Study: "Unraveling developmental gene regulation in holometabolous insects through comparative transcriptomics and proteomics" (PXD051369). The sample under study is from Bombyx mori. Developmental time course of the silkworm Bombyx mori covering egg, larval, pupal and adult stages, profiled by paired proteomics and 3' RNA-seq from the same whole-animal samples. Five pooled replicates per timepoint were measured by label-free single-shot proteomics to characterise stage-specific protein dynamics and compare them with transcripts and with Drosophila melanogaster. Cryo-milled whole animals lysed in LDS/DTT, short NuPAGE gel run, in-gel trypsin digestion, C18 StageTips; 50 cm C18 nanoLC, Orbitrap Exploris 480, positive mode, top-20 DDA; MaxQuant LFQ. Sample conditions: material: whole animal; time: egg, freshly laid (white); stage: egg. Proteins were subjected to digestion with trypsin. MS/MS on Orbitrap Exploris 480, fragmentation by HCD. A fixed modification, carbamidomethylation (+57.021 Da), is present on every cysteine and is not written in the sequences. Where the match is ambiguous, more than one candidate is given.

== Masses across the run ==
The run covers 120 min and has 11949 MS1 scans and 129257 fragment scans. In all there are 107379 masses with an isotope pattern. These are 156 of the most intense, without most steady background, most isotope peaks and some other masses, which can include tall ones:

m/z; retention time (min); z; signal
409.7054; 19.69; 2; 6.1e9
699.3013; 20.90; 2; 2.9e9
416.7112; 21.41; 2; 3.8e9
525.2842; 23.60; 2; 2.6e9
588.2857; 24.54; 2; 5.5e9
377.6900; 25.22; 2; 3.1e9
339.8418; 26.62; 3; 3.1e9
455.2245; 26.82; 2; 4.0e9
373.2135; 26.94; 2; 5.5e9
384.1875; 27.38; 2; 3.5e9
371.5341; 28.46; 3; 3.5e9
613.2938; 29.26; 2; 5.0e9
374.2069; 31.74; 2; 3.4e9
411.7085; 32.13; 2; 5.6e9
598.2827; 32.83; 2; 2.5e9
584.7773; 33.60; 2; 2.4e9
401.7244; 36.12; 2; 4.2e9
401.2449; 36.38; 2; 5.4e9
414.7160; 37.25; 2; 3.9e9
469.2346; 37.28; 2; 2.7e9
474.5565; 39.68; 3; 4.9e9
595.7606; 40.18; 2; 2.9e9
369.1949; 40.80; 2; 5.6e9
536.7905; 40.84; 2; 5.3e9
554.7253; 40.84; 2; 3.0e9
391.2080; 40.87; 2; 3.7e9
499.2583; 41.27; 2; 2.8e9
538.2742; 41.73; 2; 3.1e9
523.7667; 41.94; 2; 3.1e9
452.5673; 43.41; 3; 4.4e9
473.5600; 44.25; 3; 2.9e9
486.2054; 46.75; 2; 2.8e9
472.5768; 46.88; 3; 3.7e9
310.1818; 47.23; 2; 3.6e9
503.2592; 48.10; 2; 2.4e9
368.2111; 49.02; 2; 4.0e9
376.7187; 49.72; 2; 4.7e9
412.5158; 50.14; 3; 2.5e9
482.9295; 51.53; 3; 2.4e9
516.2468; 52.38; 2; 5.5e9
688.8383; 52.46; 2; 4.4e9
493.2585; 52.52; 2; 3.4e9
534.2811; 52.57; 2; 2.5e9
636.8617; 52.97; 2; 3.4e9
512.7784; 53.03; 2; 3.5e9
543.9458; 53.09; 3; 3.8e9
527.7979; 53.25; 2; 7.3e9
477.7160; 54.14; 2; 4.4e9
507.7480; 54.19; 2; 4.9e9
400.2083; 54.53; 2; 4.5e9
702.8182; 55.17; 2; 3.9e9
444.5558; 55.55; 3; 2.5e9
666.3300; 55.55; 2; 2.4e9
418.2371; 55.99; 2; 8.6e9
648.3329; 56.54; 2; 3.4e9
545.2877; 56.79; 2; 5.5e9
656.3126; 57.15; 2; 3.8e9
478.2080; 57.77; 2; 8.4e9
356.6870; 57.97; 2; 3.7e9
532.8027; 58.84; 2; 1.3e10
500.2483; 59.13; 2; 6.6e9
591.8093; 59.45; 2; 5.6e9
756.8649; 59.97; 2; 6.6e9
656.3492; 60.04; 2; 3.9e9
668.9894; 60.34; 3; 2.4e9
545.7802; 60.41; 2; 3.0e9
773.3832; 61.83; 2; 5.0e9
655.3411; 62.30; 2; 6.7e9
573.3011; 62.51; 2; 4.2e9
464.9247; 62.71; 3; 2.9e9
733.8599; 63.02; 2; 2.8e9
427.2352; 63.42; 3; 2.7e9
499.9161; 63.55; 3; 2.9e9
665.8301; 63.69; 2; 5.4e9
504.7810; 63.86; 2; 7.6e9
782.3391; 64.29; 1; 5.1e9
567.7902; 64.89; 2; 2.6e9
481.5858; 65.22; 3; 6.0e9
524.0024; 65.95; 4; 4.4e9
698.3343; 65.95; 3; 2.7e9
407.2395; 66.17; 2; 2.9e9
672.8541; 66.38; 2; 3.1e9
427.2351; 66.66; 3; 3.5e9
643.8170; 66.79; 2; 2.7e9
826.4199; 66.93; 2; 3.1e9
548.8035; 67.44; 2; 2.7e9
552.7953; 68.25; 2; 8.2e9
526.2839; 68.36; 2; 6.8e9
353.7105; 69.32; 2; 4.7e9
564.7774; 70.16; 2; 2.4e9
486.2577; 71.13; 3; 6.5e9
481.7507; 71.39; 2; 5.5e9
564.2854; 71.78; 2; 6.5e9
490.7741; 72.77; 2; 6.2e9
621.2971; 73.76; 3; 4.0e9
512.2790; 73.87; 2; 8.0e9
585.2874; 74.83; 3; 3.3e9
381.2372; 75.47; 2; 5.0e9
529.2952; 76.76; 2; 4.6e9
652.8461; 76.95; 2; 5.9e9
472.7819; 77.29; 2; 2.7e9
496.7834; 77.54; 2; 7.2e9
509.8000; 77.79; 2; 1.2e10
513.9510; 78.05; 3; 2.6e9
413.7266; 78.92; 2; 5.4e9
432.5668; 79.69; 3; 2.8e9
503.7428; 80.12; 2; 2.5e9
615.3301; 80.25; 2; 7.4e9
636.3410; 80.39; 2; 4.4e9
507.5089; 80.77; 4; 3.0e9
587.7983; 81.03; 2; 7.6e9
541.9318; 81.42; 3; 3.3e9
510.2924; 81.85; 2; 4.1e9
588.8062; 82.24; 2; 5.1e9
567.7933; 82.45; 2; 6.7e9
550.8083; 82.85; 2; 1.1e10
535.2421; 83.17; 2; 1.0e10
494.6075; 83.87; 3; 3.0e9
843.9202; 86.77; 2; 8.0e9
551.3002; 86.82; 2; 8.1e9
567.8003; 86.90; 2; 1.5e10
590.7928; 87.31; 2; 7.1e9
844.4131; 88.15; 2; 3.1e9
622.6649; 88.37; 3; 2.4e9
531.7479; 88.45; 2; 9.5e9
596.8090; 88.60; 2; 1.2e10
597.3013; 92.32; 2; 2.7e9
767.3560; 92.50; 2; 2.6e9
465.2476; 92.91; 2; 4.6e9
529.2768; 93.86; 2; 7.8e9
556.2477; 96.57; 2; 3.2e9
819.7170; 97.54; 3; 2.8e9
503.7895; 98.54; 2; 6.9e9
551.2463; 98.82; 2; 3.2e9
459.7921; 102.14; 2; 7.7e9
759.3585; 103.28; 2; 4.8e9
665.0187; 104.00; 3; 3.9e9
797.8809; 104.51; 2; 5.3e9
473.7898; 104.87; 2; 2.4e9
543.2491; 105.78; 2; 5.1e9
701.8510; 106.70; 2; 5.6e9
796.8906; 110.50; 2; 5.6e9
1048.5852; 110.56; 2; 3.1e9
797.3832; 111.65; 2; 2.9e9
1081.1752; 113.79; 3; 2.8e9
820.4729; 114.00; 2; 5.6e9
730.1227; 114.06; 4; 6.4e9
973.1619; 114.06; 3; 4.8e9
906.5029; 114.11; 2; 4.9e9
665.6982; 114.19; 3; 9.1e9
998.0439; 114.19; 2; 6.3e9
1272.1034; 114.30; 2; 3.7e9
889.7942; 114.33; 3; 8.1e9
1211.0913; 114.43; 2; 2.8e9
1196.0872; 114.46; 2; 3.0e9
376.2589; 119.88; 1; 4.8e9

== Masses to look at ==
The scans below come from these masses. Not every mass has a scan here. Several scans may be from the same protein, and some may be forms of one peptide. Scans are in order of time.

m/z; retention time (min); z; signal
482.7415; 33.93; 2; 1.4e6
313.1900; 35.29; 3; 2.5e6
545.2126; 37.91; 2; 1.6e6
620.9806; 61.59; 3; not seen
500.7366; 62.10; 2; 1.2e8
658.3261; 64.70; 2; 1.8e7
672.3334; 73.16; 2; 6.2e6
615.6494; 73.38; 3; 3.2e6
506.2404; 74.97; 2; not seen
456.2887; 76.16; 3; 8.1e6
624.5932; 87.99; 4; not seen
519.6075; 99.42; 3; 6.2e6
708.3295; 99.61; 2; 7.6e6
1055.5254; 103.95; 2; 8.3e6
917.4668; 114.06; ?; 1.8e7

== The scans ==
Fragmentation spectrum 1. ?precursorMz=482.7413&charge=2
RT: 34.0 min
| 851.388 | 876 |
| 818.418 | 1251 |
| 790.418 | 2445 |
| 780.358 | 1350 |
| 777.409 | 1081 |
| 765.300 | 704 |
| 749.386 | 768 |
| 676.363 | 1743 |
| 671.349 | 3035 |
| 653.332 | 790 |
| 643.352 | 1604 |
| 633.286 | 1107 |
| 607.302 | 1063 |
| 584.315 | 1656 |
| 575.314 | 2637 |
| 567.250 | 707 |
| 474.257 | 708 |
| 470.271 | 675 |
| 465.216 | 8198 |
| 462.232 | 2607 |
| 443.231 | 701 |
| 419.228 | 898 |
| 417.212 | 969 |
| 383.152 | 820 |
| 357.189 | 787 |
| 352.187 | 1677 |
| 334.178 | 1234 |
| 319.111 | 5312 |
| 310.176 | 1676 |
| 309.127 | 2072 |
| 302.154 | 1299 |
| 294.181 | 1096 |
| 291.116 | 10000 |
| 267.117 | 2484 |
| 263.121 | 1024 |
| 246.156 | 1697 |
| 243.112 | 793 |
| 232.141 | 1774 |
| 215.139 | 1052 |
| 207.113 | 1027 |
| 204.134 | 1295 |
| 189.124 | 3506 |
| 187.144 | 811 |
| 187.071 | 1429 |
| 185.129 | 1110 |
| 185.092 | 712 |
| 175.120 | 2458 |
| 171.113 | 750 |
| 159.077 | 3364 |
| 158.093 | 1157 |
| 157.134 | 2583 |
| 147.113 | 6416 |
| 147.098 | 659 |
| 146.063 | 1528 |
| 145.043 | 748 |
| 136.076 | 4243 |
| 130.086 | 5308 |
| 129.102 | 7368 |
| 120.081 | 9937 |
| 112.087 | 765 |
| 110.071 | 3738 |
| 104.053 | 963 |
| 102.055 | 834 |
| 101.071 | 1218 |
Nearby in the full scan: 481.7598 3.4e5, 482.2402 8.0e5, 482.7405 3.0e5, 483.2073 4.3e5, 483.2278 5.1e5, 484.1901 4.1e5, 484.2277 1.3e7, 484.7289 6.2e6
Best hit: DATTLSEAR with an M+1 precursor, 90%
Source protein: Cullin family profile domain-containing protein (A0A8R2DKM3)
Assignments:
  175.120 y1
  246.156 y2
  462.232 y4
  575.314 y5
  676.363 y6
  777.409 y7
  187.071 b2
  158.093 y1-NH3
  357.189 y3-H2O
  159.077 a2
  102.055 imm E
  112.087 imm R-NH3

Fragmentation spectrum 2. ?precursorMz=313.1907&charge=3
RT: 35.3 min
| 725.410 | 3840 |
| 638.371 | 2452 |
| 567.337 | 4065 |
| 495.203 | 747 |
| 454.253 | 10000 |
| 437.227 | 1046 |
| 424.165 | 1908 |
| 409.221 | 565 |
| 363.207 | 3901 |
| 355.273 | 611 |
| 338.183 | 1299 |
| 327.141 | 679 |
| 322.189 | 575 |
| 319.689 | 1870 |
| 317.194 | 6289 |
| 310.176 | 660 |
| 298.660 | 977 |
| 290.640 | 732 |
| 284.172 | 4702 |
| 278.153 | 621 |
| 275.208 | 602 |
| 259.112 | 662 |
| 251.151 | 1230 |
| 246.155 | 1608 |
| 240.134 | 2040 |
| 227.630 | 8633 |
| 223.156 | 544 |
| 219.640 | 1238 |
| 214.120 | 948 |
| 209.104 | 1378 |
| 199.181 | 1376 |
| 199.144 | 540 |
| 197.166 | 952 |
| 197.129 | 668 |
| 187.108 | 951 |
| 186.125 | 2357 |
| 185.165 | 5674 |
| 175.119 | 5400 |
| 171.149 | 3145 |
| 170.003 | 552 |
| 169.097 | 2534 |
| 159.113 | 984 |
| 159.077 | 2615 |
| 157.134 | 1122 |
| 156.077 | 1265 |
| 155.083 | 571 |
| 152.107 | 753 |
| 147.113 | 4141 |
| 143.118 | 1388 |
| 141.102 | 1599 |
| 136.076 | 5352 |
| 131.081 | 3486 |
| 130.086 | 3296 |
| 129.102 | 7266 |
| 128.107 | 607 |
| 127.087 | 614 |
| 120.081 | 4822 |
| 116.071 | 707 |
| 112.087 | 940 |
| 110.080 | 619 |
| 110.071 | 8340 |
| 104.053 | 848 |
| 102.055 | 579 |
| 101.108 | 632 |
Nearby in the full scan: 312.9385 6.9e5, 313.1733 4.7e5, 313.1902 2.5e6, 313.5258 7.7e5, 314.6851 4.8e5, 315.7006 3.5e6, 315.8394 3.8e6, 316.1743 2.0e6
Best hit: IVSALHAAR, 99%
Source protein: Cullin family profile domain-containing protein (A0A8R2DKM3)
Assignments:
  175.119 y1
  246.155 y2
  317.194 y3
  454.253 y4
  227.630 y4 2+
  567.337 y5
  284.172 y5 2+
  638.371 y6
  319.689 y6 2+
  725.410 y7
  363.207 y7 2+
  437.227 y4-NH3
  185.165 a2
  131.081 int. SA-CO
  159.077 int. SA
  159.113 int. VS-CO
  169.097 int. VS-H2O
  187.108 int. VS
  209.104 int. HA
  223.156 int. LH-CO
  251.151 int. LH
  322.189 int. ALH
  409.221 int. SALH
  110.071 imm H
  112.087 imm R-NH3

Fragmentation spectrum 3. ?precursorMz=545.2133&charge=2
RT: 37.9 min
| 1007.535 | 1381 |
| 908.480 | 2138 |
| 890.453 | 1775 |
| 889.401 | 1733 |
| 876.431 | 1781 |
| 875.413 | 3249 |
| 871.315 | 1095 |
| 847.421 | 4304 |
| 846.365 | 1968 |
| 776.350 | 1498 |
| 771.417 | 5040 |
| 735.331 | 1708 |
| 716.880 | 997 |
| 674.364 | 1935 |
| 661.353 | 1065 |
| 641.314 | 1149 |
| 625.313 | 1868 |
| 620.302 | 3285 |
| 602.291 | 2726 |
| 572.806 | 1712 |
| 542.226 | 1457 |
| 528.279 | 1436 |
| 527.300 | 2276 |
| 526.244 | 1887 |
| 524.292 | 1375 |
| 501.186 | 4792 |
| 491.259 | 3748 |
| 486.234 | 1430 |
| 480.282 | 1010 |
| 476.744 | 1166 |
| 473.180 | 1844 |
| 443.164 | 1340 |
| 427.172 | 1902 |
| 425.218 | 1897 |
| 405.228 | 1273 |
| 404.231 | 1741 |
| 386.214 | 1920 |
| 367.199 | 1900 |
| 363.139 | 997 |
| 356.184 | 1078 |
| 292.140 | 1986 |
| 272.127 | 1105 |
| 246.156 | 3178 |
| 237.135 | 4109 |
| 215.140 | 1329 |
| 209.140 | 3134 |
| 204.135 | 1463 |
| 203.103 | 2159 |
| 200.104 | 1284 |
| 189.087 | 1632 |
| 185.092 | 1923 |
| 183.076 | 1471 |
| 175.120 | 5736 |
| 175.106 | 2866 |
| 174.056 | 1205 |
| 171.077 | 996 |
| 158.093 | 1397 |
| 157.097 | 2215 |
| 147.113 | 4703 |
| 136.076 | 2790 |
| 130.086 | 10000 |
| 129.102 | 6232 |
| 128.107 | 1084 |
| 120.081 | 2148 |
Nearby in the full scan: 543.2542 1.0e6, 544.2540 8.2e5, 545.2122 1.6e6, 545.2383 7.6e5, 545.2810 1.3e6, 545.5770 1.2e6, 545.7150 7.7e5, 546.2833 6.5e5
Best hit: unidentified

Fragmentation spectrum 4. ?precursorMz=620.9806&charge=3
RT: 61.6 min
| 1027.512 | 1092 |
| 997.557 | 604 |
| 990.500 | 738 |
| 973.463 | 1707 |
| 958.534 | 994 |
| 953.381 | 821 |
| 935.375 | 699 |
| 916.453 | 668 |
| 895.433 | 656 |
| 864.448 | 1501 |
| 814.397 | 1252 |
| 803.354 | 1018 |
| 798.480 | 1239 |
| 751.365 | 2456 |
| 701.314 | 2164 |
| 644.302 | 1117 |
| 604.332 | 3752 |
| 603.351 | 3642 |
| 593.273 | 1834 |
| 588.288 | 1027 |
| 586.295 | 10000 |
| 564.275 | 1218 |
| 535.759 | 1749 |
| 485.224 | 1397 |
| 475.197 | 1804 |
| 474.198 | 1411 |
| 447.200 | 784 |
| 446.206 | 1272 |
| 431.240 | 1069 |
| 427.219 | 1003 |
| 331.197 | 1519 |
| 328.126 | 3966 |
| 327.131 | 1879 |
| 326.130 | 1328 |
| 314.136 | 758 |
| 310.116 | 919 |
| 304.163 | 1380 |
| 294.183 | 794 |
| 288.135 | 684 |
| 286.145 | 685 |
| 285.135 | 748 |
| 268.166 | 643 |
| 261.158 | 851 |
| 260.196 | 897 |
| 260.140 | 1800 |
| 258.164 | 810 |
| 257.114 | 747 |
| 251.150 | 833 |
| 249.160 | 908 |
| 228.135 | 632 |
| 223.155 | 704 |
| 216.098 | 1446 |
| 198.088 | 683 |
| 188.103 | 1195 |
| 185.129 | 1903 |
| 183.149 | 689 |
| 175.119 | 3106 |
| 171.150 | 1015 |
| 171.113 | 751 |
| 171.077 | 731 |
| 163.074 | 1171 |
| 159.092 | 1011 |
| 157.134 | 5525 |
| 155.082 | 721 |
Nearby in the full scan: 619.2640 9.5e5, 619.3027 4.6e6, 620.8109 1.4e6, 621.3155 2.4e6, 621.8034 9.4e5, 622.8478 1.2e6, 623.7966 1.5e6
Best hit: ALEDEEKM[+15.9949]TPEQLAIK, 90%
Source protein: 26S proteasome non-ATPase regulatory subunit 14 (692958, Q2F5N7)
Assignments:
  260.196 y2
  798.480 y7
  895.433 y15 2+
  185.129 b2
  157.134 a2

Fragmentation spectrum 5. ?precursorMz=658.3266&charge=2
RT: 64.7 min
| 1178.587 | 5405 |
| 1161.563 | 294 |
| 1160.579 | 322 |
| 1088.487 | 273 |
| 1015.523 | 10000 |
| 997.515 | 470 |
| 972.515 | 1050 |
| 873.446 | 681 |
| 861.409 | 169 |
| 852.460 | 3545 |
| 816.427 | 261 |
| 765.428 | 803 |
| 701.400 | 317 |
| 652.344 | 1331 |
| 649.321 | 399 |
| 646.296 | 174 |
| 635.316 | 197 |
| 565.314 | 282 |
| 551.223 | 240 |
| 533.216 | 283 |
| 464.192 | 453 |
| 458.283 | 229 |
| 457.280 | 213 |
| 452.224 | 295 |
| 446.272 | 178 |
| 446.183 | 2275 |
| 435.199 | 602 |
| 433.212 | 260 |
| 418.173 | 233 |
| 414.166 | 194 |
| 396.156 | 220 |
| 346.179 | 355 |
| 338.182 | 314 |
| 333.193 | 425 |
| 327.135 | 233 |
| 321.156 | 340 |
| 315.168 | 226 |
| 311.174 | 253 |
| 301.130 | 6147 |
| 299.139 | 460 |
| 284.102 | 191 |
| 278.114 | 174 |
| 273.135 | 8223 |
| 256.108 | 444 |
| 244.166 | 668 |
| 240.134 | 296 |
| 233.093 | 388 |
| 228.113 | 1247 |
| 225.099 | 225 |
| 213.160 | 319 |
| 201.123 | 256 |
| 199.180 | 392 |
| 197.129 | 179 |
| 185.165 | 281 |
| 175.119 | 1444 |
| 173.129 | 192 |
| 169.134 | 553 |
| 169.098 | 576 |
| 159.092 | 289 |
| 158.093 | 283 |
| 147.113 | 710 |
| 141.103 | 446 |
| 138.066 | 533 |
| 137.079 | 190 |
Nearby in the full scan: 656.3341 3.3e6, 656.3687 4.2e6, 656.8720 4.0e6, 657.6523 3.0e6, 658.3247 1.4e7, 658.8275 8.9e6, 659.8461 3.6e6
Best hit: HYYSISINYR, 99%
Source protein: 26S proteasome non-ATPase regulatory subunit 14 (692958, Q2F5N7)
Assignments:
  175.119 y1
  338.182 y2
  452.224 y3
  565.314 y4
  652.344 y5
  765.428 y6
  852.460 y7
  1015.523 y8
  1178.587 y9
  301.130 b2
  464.192 b3
  551.223 b4
  158.093 y1-NH3
  321.156 y2-NH3
  435.199 y3-NH3
  635.316 y5-NH3
  997.515 y8-H2O
  1160.579 y9-H2O
  1161.563 y9-NH3
  446.183 b3-H2O
  533.216 b4-H2O
  646.296 b5-H2O
  273.135 a2
  649.321 precursor-H2O 2+
  173.129 int. SI-CO
  201.123 int. SI
  278.114 int. NY
  299.139 int. YY-CO
  315.168 int. SIN
  327.135 int. YY
  396.156 int. YYS-H2O
  414.166 int. YYS

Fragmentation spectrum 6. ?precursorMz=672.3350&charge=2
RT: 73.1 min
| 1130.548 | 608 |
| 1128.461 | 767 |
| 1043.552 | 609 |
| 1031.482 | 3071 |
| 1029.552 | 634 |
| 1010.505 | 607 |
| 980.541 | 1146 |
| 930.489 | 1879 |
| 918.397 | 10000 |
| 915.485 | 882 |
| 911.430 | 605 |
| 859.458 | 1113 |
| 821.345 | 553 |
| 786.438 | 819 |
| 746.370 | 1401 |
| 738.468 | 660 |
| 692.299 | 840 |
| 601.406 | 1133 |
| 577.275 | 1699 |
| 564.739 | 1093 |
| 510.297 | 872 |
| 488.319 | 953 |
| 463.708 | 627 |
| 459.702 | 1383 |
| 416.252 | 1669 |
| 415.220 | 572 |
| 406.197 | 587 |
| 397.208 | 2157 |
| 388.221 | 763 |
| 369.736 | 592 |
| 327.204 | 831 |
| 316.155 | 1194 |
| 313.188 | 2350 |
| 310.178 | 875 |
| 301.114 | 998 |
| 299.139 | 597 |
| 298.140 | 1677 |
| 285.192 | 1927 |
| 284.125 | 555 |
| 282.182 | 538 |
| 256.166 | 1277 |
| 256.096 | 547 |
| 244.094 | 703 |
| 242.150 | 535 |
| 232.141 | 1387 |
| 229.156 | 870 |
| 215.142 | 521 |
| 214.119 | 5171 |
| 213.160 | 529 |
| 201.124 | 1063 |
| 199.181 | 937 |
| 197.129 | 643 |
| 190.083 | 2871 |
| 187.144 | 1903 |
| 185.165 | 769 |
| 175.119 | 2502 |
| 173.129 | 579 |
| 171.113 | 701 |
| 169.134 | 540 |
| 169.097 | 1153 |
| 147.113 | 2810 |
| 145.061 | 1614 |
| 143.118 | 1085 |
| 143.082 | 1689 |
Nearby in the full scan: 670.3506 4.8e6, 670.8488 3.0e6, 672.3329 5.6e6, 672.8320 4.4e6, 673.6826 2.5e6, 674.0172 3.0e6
Best hit: AAAVLPEDSWER, 99%
Source protein: Cullin family profile domain-containing protein (A0A8R2DKM3)
Assignments:
  175.119 y1
  577.275 y4
  692.299 y5
  821.345 y6
  918.397 y7
  459.702 y7 2+
  1031.482 y8
  1130.548 y9
  143.082 b2
  214.119 b3
  313.188 b4
  285.192 a4
  242.150 int. AAV
Another precursor seems to contribute: DSLVAISQDPATK, charge 2, m/z 672.86; its peaks: y1 147.113, b4 415.220, y4 416.252, y7 746.370, y8 859.458, y9 930.489

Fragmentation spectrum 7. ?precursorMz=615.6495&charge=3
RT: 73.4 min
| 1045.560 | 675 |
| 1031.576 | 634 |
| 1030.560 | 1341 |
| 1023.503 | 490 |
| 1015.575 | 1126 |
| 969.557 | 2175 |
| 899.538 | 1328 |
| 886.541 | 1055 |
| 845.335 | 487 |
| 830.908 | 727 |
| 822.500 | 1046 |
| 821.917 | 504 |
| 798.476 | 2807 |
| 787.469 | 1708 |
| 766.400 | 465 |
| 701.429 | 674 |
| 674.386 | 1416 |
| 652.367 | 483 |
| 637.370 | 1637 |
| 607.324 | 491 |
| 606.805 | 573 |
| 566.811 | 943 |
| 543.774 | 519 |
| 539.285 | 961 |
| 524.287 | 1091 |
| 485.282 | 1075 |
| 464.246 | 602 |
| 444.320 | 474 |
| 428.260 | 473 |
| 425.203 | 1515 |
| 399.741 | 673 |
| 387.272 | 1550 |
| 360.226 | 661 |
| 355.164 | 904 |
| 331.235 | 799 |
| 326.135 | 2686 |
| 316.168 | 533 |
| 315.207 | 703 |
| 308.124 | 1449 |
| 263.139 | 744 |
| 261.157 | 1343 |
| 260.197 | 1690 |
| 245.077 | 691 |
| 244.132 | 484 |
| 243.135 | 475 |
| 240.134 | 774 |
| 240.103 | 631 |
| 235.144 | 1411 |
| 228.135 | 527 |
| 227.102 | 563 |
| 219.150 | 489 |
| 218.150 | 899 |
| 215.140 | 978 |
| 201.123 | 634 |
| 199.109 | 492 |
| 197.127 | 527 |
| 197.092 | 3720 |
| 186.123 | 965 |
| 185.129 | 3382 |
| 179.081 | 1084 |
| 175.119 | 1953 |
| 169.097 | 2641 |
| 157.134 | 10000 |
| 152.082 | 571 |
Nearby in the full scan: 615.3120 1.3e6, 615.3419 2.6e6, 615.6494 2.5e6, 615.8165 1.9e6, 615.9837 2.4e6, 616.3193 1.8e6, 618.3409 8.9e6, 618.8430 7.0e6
Compared with scan 4, this peptide measures about 15.99 Da lighter. Shared peaks include that scan's b2, y2 and y7.
Best hit: ALEDEEKMTPEQLAIK, 99%
Source protein: 26S proteasome non-ATPase regulatory subunit 14 (692958, Q2F5N7)
Assignments:
  260.197 y2
  331.235 y3
  444.320 y4
  701.429 y6
  798.476 y7
  399.741 y7 2+
  1030.560 y9
  830.908 y14 2+
  185.129 b2
  821.917 y14-H2O 2+
  157.134 a2
  355.164 int. PEQ
  539.285 int. PEQLA
  652.367 int. PEQLAI

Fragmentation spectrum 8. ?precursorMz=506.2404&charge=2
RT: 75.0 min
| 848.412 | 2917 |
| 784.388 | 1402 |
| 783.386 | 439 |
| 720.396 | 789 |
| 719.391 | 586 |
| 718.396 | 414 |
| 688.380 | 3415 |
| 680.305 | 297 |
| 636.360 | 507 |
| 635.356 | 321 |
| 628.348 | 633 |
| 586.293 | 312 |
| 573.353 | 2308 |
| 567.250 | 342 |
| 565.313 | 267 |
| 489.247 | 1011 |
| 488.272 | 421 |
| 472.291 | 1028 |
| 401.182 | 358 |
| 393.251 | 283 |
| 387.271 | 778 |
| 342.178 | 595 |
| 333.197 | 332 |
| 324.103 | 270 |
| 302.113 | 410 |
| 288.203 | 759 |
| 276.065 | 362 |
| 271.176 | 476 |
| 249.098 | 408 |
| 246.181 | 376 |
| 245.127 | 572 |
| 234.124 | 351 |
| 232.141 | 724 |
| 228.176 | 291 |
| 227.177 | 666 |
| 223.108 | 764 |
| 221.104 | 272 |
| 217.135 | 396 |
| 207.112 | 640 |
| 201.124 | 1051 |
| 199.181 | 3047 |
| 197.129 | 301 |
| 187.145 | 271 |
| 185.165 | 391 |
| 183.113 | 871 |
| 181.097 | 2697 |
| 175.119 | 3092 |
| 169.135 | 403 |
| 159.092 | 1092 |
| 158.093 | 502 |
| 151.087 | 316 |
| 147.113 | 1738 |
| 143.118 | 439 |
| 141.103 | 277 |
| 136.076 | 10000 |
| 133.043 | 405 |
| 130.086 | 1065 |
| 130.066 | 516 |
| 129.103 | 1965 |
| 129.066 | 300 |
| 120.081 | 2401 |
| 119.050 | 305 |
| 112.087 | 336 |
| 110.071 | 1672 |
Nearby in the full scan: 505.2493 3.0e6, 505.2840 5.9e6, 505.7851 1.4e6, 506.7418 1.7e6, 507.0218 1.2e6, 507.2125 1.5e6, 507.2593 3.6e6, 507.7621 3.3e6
Best hit: YCDWVLR, 99%
Source protein: Cullin family profile domain-containing protein (A0A8R2DKM3)
Assignments:
  175.119 y1
  288.203 y2
  387.271 y3
  573.353 y4
  688.380 y5
  848.412 y6
  324.103 b2
  158.093 y1-NH3
  271.176 y2-NH3
  276.065 int. CD
  302.113 int. DW
  401.182 int. DWV
  112.087 imm R-NH3
  133.043 imm C(cam)
  136.076 imm Y
  159.092 imm W

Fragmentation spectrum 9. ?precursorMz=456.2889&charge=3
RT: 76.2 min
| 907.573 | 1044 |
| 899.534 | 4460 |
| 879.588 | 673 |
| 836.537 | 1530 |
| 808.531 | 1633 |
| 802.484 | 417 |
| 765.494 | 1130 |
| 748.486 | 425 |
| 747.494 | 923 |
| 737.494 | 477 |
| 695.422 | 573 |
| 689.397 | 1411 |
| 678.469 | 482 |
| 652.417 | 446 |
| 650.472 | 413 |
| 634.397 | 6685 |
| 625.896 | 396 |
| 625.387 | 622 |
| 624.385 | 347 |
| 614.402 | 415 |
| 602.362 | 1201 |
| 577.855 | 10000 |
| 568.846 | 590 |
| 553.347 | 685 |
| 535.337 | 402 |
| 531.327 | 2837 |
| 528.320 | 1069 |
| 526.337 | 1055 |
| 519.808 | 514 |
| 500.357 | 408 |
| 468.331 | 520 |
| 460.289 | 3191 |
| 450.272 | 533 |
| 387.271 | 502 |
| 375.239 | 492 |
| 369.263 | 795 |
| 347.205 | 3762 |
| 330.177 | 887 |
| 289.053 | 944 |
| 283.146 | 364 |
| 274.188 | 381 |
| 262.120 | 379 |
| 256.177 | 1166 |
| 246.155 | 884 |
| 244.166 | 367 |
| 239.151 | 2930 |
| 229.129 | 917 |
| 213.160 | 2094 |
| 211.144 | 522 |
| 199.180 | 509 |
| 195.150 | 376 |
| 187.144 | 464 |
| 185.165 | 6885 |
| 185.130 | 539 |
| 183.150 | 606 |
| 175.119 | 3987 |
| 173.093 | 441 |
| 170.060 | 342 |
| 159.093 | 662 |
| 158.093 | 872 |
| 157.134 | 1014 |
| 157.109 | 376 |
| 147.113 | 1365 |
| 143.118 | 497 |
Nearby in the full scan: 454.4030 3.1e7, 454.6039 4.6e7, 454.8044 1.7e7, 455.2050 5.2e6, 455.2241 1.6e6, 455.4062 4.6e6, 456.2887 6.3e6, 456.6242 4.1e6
Best hit: VLVRPLSAALTAR, 99%
Source protein: Cullin family profile domain-containing protein (A0A8R2DKM3)
Assignments:
  175.119 y1
  246.155 y2
  347.205 y3
  460.289 y4
  531.327 y5
  602.362 y6
  689.397 y7
  802.484 y8
  899.534 y9
  450.272 y9 2+
  528.320 y10 2+
  577.855 y11 2+
  634.397 y12 2+
  213.160 b2
  468.331 b4
  678.469 b6
  765.494 b7
  836.537 b8
  907.573 b9
  157.109 y1-H2O
  158.093 y1-NH3
  229.129 y2-NH3
  330.177 y3-NH3
  519.808 y10-NH3 2+
  568.846 y11-H2O 2+
  625.387 y12-H2O 2+
  195.150 b2-H2O
  274.188 b5-H2O 2+
  747.494 b7-H2O
  185.165 a2
  650.472 a6
  157.134 int. AL-CO
  173.093 int. TA
  183.150 int. PL-CO
  185.130 int. AL
  211.144 int. PL
  256.177 int. VR
  369.263 int. LVR

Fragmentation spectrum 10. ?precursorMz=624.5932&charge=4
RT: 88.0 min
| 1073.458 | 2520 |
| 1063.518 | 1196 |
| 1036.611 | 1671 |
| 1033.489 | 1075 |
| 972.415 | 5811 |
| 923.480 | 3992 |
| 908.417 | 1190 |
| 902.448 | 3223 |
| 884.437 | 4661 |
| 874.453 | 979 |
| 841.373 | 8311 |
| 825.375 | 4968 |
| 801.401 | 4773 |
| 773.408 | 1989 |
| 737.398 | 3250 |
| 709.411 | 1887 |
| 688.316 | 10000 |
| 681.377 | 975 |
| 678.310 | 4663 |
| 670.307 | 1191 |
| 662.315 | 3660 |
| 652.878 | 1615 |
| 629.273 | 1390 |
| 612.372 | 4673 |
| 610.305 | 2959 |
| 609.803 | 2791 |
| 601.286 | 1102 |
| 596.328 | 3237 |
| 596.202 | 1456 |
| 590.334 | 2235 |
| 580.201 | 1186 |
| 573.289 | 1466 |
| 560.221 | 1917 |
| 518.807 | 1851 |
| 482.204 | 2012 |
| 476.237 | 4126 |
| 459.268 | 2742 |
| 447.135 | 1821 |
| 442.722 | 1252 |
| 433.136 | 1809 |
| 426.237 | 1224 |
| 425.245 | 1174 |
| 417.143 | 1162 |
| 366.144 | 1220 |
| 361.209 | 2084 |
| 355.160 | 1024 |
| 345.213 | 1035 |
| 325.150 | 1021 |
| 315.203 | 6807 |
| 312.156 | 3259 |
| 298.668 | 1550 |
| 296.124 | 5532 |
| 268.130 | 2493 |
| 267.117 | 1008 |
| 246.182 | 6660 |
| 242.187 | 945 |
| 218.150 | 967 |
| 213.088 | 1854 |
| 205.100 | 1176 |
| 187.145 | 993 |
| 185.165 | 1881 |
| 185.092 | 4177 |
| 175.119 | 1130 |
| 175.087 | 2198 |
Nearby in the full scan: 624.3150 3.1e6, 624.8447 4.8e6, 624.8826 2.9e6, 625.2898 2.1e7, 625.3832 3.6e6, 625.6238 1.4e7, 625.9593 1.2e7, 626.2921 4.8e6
Best hit: [-17.0265]-QTTSNLGHLQKPSVQALIHGLNR, 90%
Source protein: 26S proteasome non-ATPase regulatory subunit 14 (692958, Q2F5N7)
Assignments:
  175.119 y1
  459.268 y4
  596.328 y5
  298.668 y5 2+
  709.411 y6
  652.878 y12 2+
  213.088 b2
  1063.518 b10
  296.124 b3-H2O
  185.092 a2
Another precursor seems to contribute: KITDDDLTM[+15.9949]YWDDVK, charge 3, m/z 625.29; its peaks: b2 242.187, y2 246.182, y3 361.209, y4 476.237, b5 573.289, y5 662.315, b6 688.316, b7 801.401, y6 825.375, b8 902.448, y7 972.415, y8 1073.458

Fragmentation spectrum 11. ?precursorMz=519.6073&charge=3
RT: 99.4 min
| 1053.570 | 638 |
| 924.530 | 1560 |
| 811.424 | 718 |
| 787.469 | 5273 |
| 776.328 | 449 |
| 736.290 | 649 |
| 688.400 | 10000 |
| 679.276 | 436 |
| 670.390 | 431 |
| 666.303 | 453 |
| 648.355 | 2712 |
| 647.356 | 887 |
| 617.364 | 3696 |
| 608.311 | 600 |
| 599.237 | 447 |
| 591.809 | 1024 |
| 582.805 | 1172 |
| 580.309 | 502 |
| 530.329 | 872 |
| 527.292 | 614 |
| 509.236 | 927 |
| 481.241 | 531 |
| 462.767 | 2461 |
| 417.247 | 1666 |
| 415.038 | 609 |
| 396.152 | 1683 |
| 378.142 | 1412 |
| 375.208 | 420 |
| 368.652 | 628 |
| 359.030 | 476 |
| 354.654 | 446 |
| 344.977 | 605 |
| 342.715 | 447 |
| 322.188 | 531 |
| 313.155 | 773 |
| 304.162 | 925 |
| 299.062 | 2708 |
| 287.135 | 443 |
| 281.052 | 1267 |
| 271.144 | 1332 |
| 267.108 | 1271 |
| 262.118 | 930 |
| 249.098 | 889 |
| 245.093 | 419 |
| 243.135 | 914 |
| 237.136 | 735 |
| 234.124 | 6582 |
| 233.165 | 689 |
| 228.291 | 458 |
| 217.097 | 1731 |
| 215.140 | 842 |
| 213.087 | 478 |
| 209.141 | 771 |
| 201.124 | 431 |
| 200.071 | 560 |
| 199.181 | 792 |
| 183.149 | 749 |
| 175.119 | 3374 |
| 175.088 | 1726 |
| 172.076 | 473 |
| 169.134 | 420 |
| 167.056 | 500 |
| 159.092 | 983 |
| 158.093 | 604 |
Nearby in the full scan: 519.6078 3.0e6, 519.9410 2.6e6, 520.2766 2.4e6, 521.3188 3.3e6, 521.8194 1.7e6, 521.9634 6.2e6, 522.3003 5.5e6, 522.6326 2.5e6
Best hit: NFLEEHVASLLER, 99%
Source protein: Cullin family profile domain-containing protein (A0A8R2DKM3)
Assignments:
  175.119 y1
  304.162 y2
  417.247 y3
  530.329 y4
  617.364 y5
  688.400 y6
  787.469 y7
  924.530 y8
  462.767 y8 2+
  1053.570 y9
  527.292 y9 2+
  591.809 y10 2+
  648.355 y11 2+
  262.118 b2
  375.208 b3
  158.093 y1-NH3
  287.135 y2-NH3
  670.390 y6-H2O
  582.805 y10-H2O 2+
  245.093 b2-NH3
  234.124 a2
  201.124 int. SL
  209.141 int. HV-CO
  215.140 int. LE-CO
  237.136 int. HV
  243.135 int. LE
  249.098 int. EH-H2O
  267.108 int. EH
  378.142 int. EEH-H2O
  396.152 int. EEH
  509.236 int. LEEH

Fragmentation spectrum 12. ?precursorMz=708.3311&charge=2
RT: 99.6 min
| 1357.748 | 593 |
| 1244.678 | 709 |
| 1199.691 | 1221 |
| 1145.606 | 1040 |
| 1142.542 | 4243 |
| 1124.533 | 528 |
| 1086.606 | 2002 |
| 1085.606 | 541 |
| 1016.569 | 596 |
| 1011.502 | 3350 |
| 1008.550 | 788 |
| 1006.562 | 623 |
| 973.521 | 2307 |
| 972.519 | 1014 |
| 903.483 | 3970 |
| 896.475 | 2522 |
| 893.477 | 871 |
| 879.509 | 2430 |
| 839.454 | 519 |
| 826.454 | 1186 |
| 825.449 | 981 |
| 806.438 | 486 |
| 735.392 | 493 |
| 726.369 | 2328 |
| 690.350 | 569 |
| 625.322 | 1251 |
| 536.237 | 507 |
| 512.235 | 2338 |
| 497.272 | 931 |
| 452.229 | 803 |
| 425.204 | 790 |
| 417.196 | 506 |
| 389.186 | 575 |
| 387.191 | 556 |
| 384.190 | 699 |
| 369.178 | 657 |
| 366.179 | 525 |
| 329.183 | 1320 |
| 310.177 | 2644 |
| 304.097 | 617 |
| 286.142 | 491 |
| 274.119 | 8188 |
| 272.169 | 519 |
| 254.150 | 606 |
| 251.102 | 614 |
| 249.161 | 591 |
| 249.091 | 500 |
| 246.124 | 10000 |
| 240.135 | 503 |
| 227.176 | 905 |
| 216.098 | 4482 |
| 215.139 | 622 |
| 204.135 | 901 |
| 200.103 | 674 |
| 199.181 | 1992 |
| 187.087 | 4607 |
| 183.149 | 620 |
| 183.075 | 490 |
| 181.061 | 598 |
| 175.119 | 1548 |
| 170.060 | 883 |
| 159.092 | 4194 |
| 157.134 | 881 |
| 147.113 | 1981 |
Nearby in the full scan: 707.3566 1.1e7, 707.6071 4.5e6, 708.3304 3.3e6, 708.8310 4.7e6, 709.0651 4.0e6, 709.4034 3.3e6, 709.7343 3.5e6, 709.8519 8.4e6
Best hit: SWMDGLTLSDYK, 99%
Source protein: 26S proteasome non-ATPase regulatory subunit 14 (692958, Q2F5N7)
Assignments:
  147.113 y1
  310.177 y2
  425.204 y3
  512.235 y4
  625.322 y5
  726.369 y6
  839.454 y7
  896.475 y8
  1011.502 y9
  1142.542 y10
  274.119 b2
  1124.533 y10-H2O
  246.124 a2
  215.139 int. LT
  286.142 int. DGL
  304.097 int. MDG
  387.191 int. DGLT
  159.092 imm W

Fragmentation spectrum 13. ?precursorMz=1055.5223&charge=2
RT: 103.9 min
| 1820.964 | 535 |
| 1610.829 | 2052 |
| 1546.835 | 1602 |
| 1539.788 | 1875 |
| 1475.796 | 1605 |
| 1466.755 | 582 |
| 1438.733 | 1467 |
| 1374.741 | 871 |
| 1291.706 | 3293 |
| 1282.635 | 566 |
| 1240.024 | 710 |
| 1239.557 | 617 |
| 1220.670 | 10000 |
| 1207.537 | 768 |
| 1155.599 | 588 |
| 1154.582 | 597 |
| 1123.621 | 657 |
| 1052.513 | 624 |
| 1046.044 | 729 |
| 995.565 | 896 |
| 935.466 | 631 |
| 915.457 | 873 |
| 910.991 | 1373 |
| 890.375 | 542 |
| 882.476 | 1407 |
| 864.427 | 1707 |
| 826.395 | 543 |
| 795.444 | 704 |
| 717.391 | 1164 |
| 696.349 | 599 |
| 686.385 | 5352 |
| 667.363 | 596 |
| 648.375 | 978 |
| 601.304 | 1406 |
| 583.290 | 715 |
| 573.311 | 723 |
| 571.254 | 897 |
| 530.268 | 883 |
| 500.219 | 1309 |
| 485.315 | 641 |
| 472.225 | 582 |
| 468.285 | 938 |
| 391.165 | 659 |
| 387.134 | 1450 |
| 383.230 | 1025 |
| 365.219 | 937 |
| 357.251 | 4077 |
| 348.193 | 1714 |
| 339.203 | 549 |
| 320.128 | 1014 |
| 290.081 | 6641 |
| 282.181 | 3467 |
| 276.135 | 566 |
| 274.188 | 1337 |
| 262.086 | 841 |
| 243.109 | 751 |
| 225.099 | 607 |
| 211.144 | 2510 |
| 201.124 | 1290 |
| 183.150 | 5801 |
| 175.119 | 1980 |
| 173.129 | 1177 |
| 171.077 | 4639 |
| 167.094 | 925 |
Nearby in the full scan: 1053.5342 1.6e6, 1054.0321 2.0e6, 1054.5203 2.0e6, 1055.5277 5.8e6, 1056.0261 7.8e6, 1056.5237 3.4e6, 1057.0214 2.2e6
Best hit: not identified

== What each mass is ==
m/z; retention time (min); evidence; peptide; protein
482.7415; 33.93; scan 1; DATTLSEAR with an M+1 precursor; Cullin family profile domain-containing protein (A0A8R2DKM3)
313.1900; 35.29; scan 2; IVSALHAAR; Cullin family profile domain-containing protein (A0A8R2DKM3)
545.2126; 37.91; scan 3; unknown; -
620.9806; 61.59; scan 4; ALEDEEKM[+15.9949]TPEQLAIK; 26S proteasome non-ATPase regulatory subunit 14 (Q2F5N7)
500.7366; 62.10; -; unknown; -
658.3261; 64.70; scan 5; HYYSISINYR; 26S proteasome non-ATPase regulatory subunit 14 (Q2F5N7)
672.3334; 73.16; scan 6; AAAVLPEDSWER; Cullin family profile domain-containing protein (A0A8R2DKM3)
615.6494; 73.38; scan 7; ALEDEEKMTPEQLAIK; 26S proteasome non-ATPase regulatory subunit 14 (Q2F5N7)
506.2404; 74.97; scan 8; YCDWVLR; Cullin family profile domain-containing protein (A0A8R2DKM3)
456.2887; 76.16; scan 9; VLVRPLSAALTAR; Cullin family profile domain-containing protein (A0A8R2DKM3)
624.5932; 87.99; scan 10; [-17.0265]-QTTSNLGHLQKPSVQALIHGLNR; 26S proteasome non-ATPase regulatory subunit 14 (Q2F5N7)
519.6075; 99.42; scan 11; NFLEEHVASLLER; Cullin family profile domain-containing protein (A0A8R2DKM3)
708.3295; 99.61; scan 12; SWMDGLTLSDYK; 26S proteasome non-ATPase regulatory subunit 14 (Q2F5N7)
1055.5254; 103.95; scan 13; unknown; -
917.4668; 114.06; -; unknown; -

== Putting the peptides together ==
- Scans 1, 2, 6, 8, 9 and 11: 6 peptides of Cullin family profile domain-containing protein (A0A8R2DKM3). These scans cover residues 64-76, 163-184, 422-428 and 617-637 of its 764 residues.
- Scans 4, 5, 7, 10 and 12: 4 peptides of 26S proteasome non-ATPase regulatory subunit 14 (692958, Q2F5N7). These scans cover residues 177-209, 225-236 and 259-274 of its 311 residues.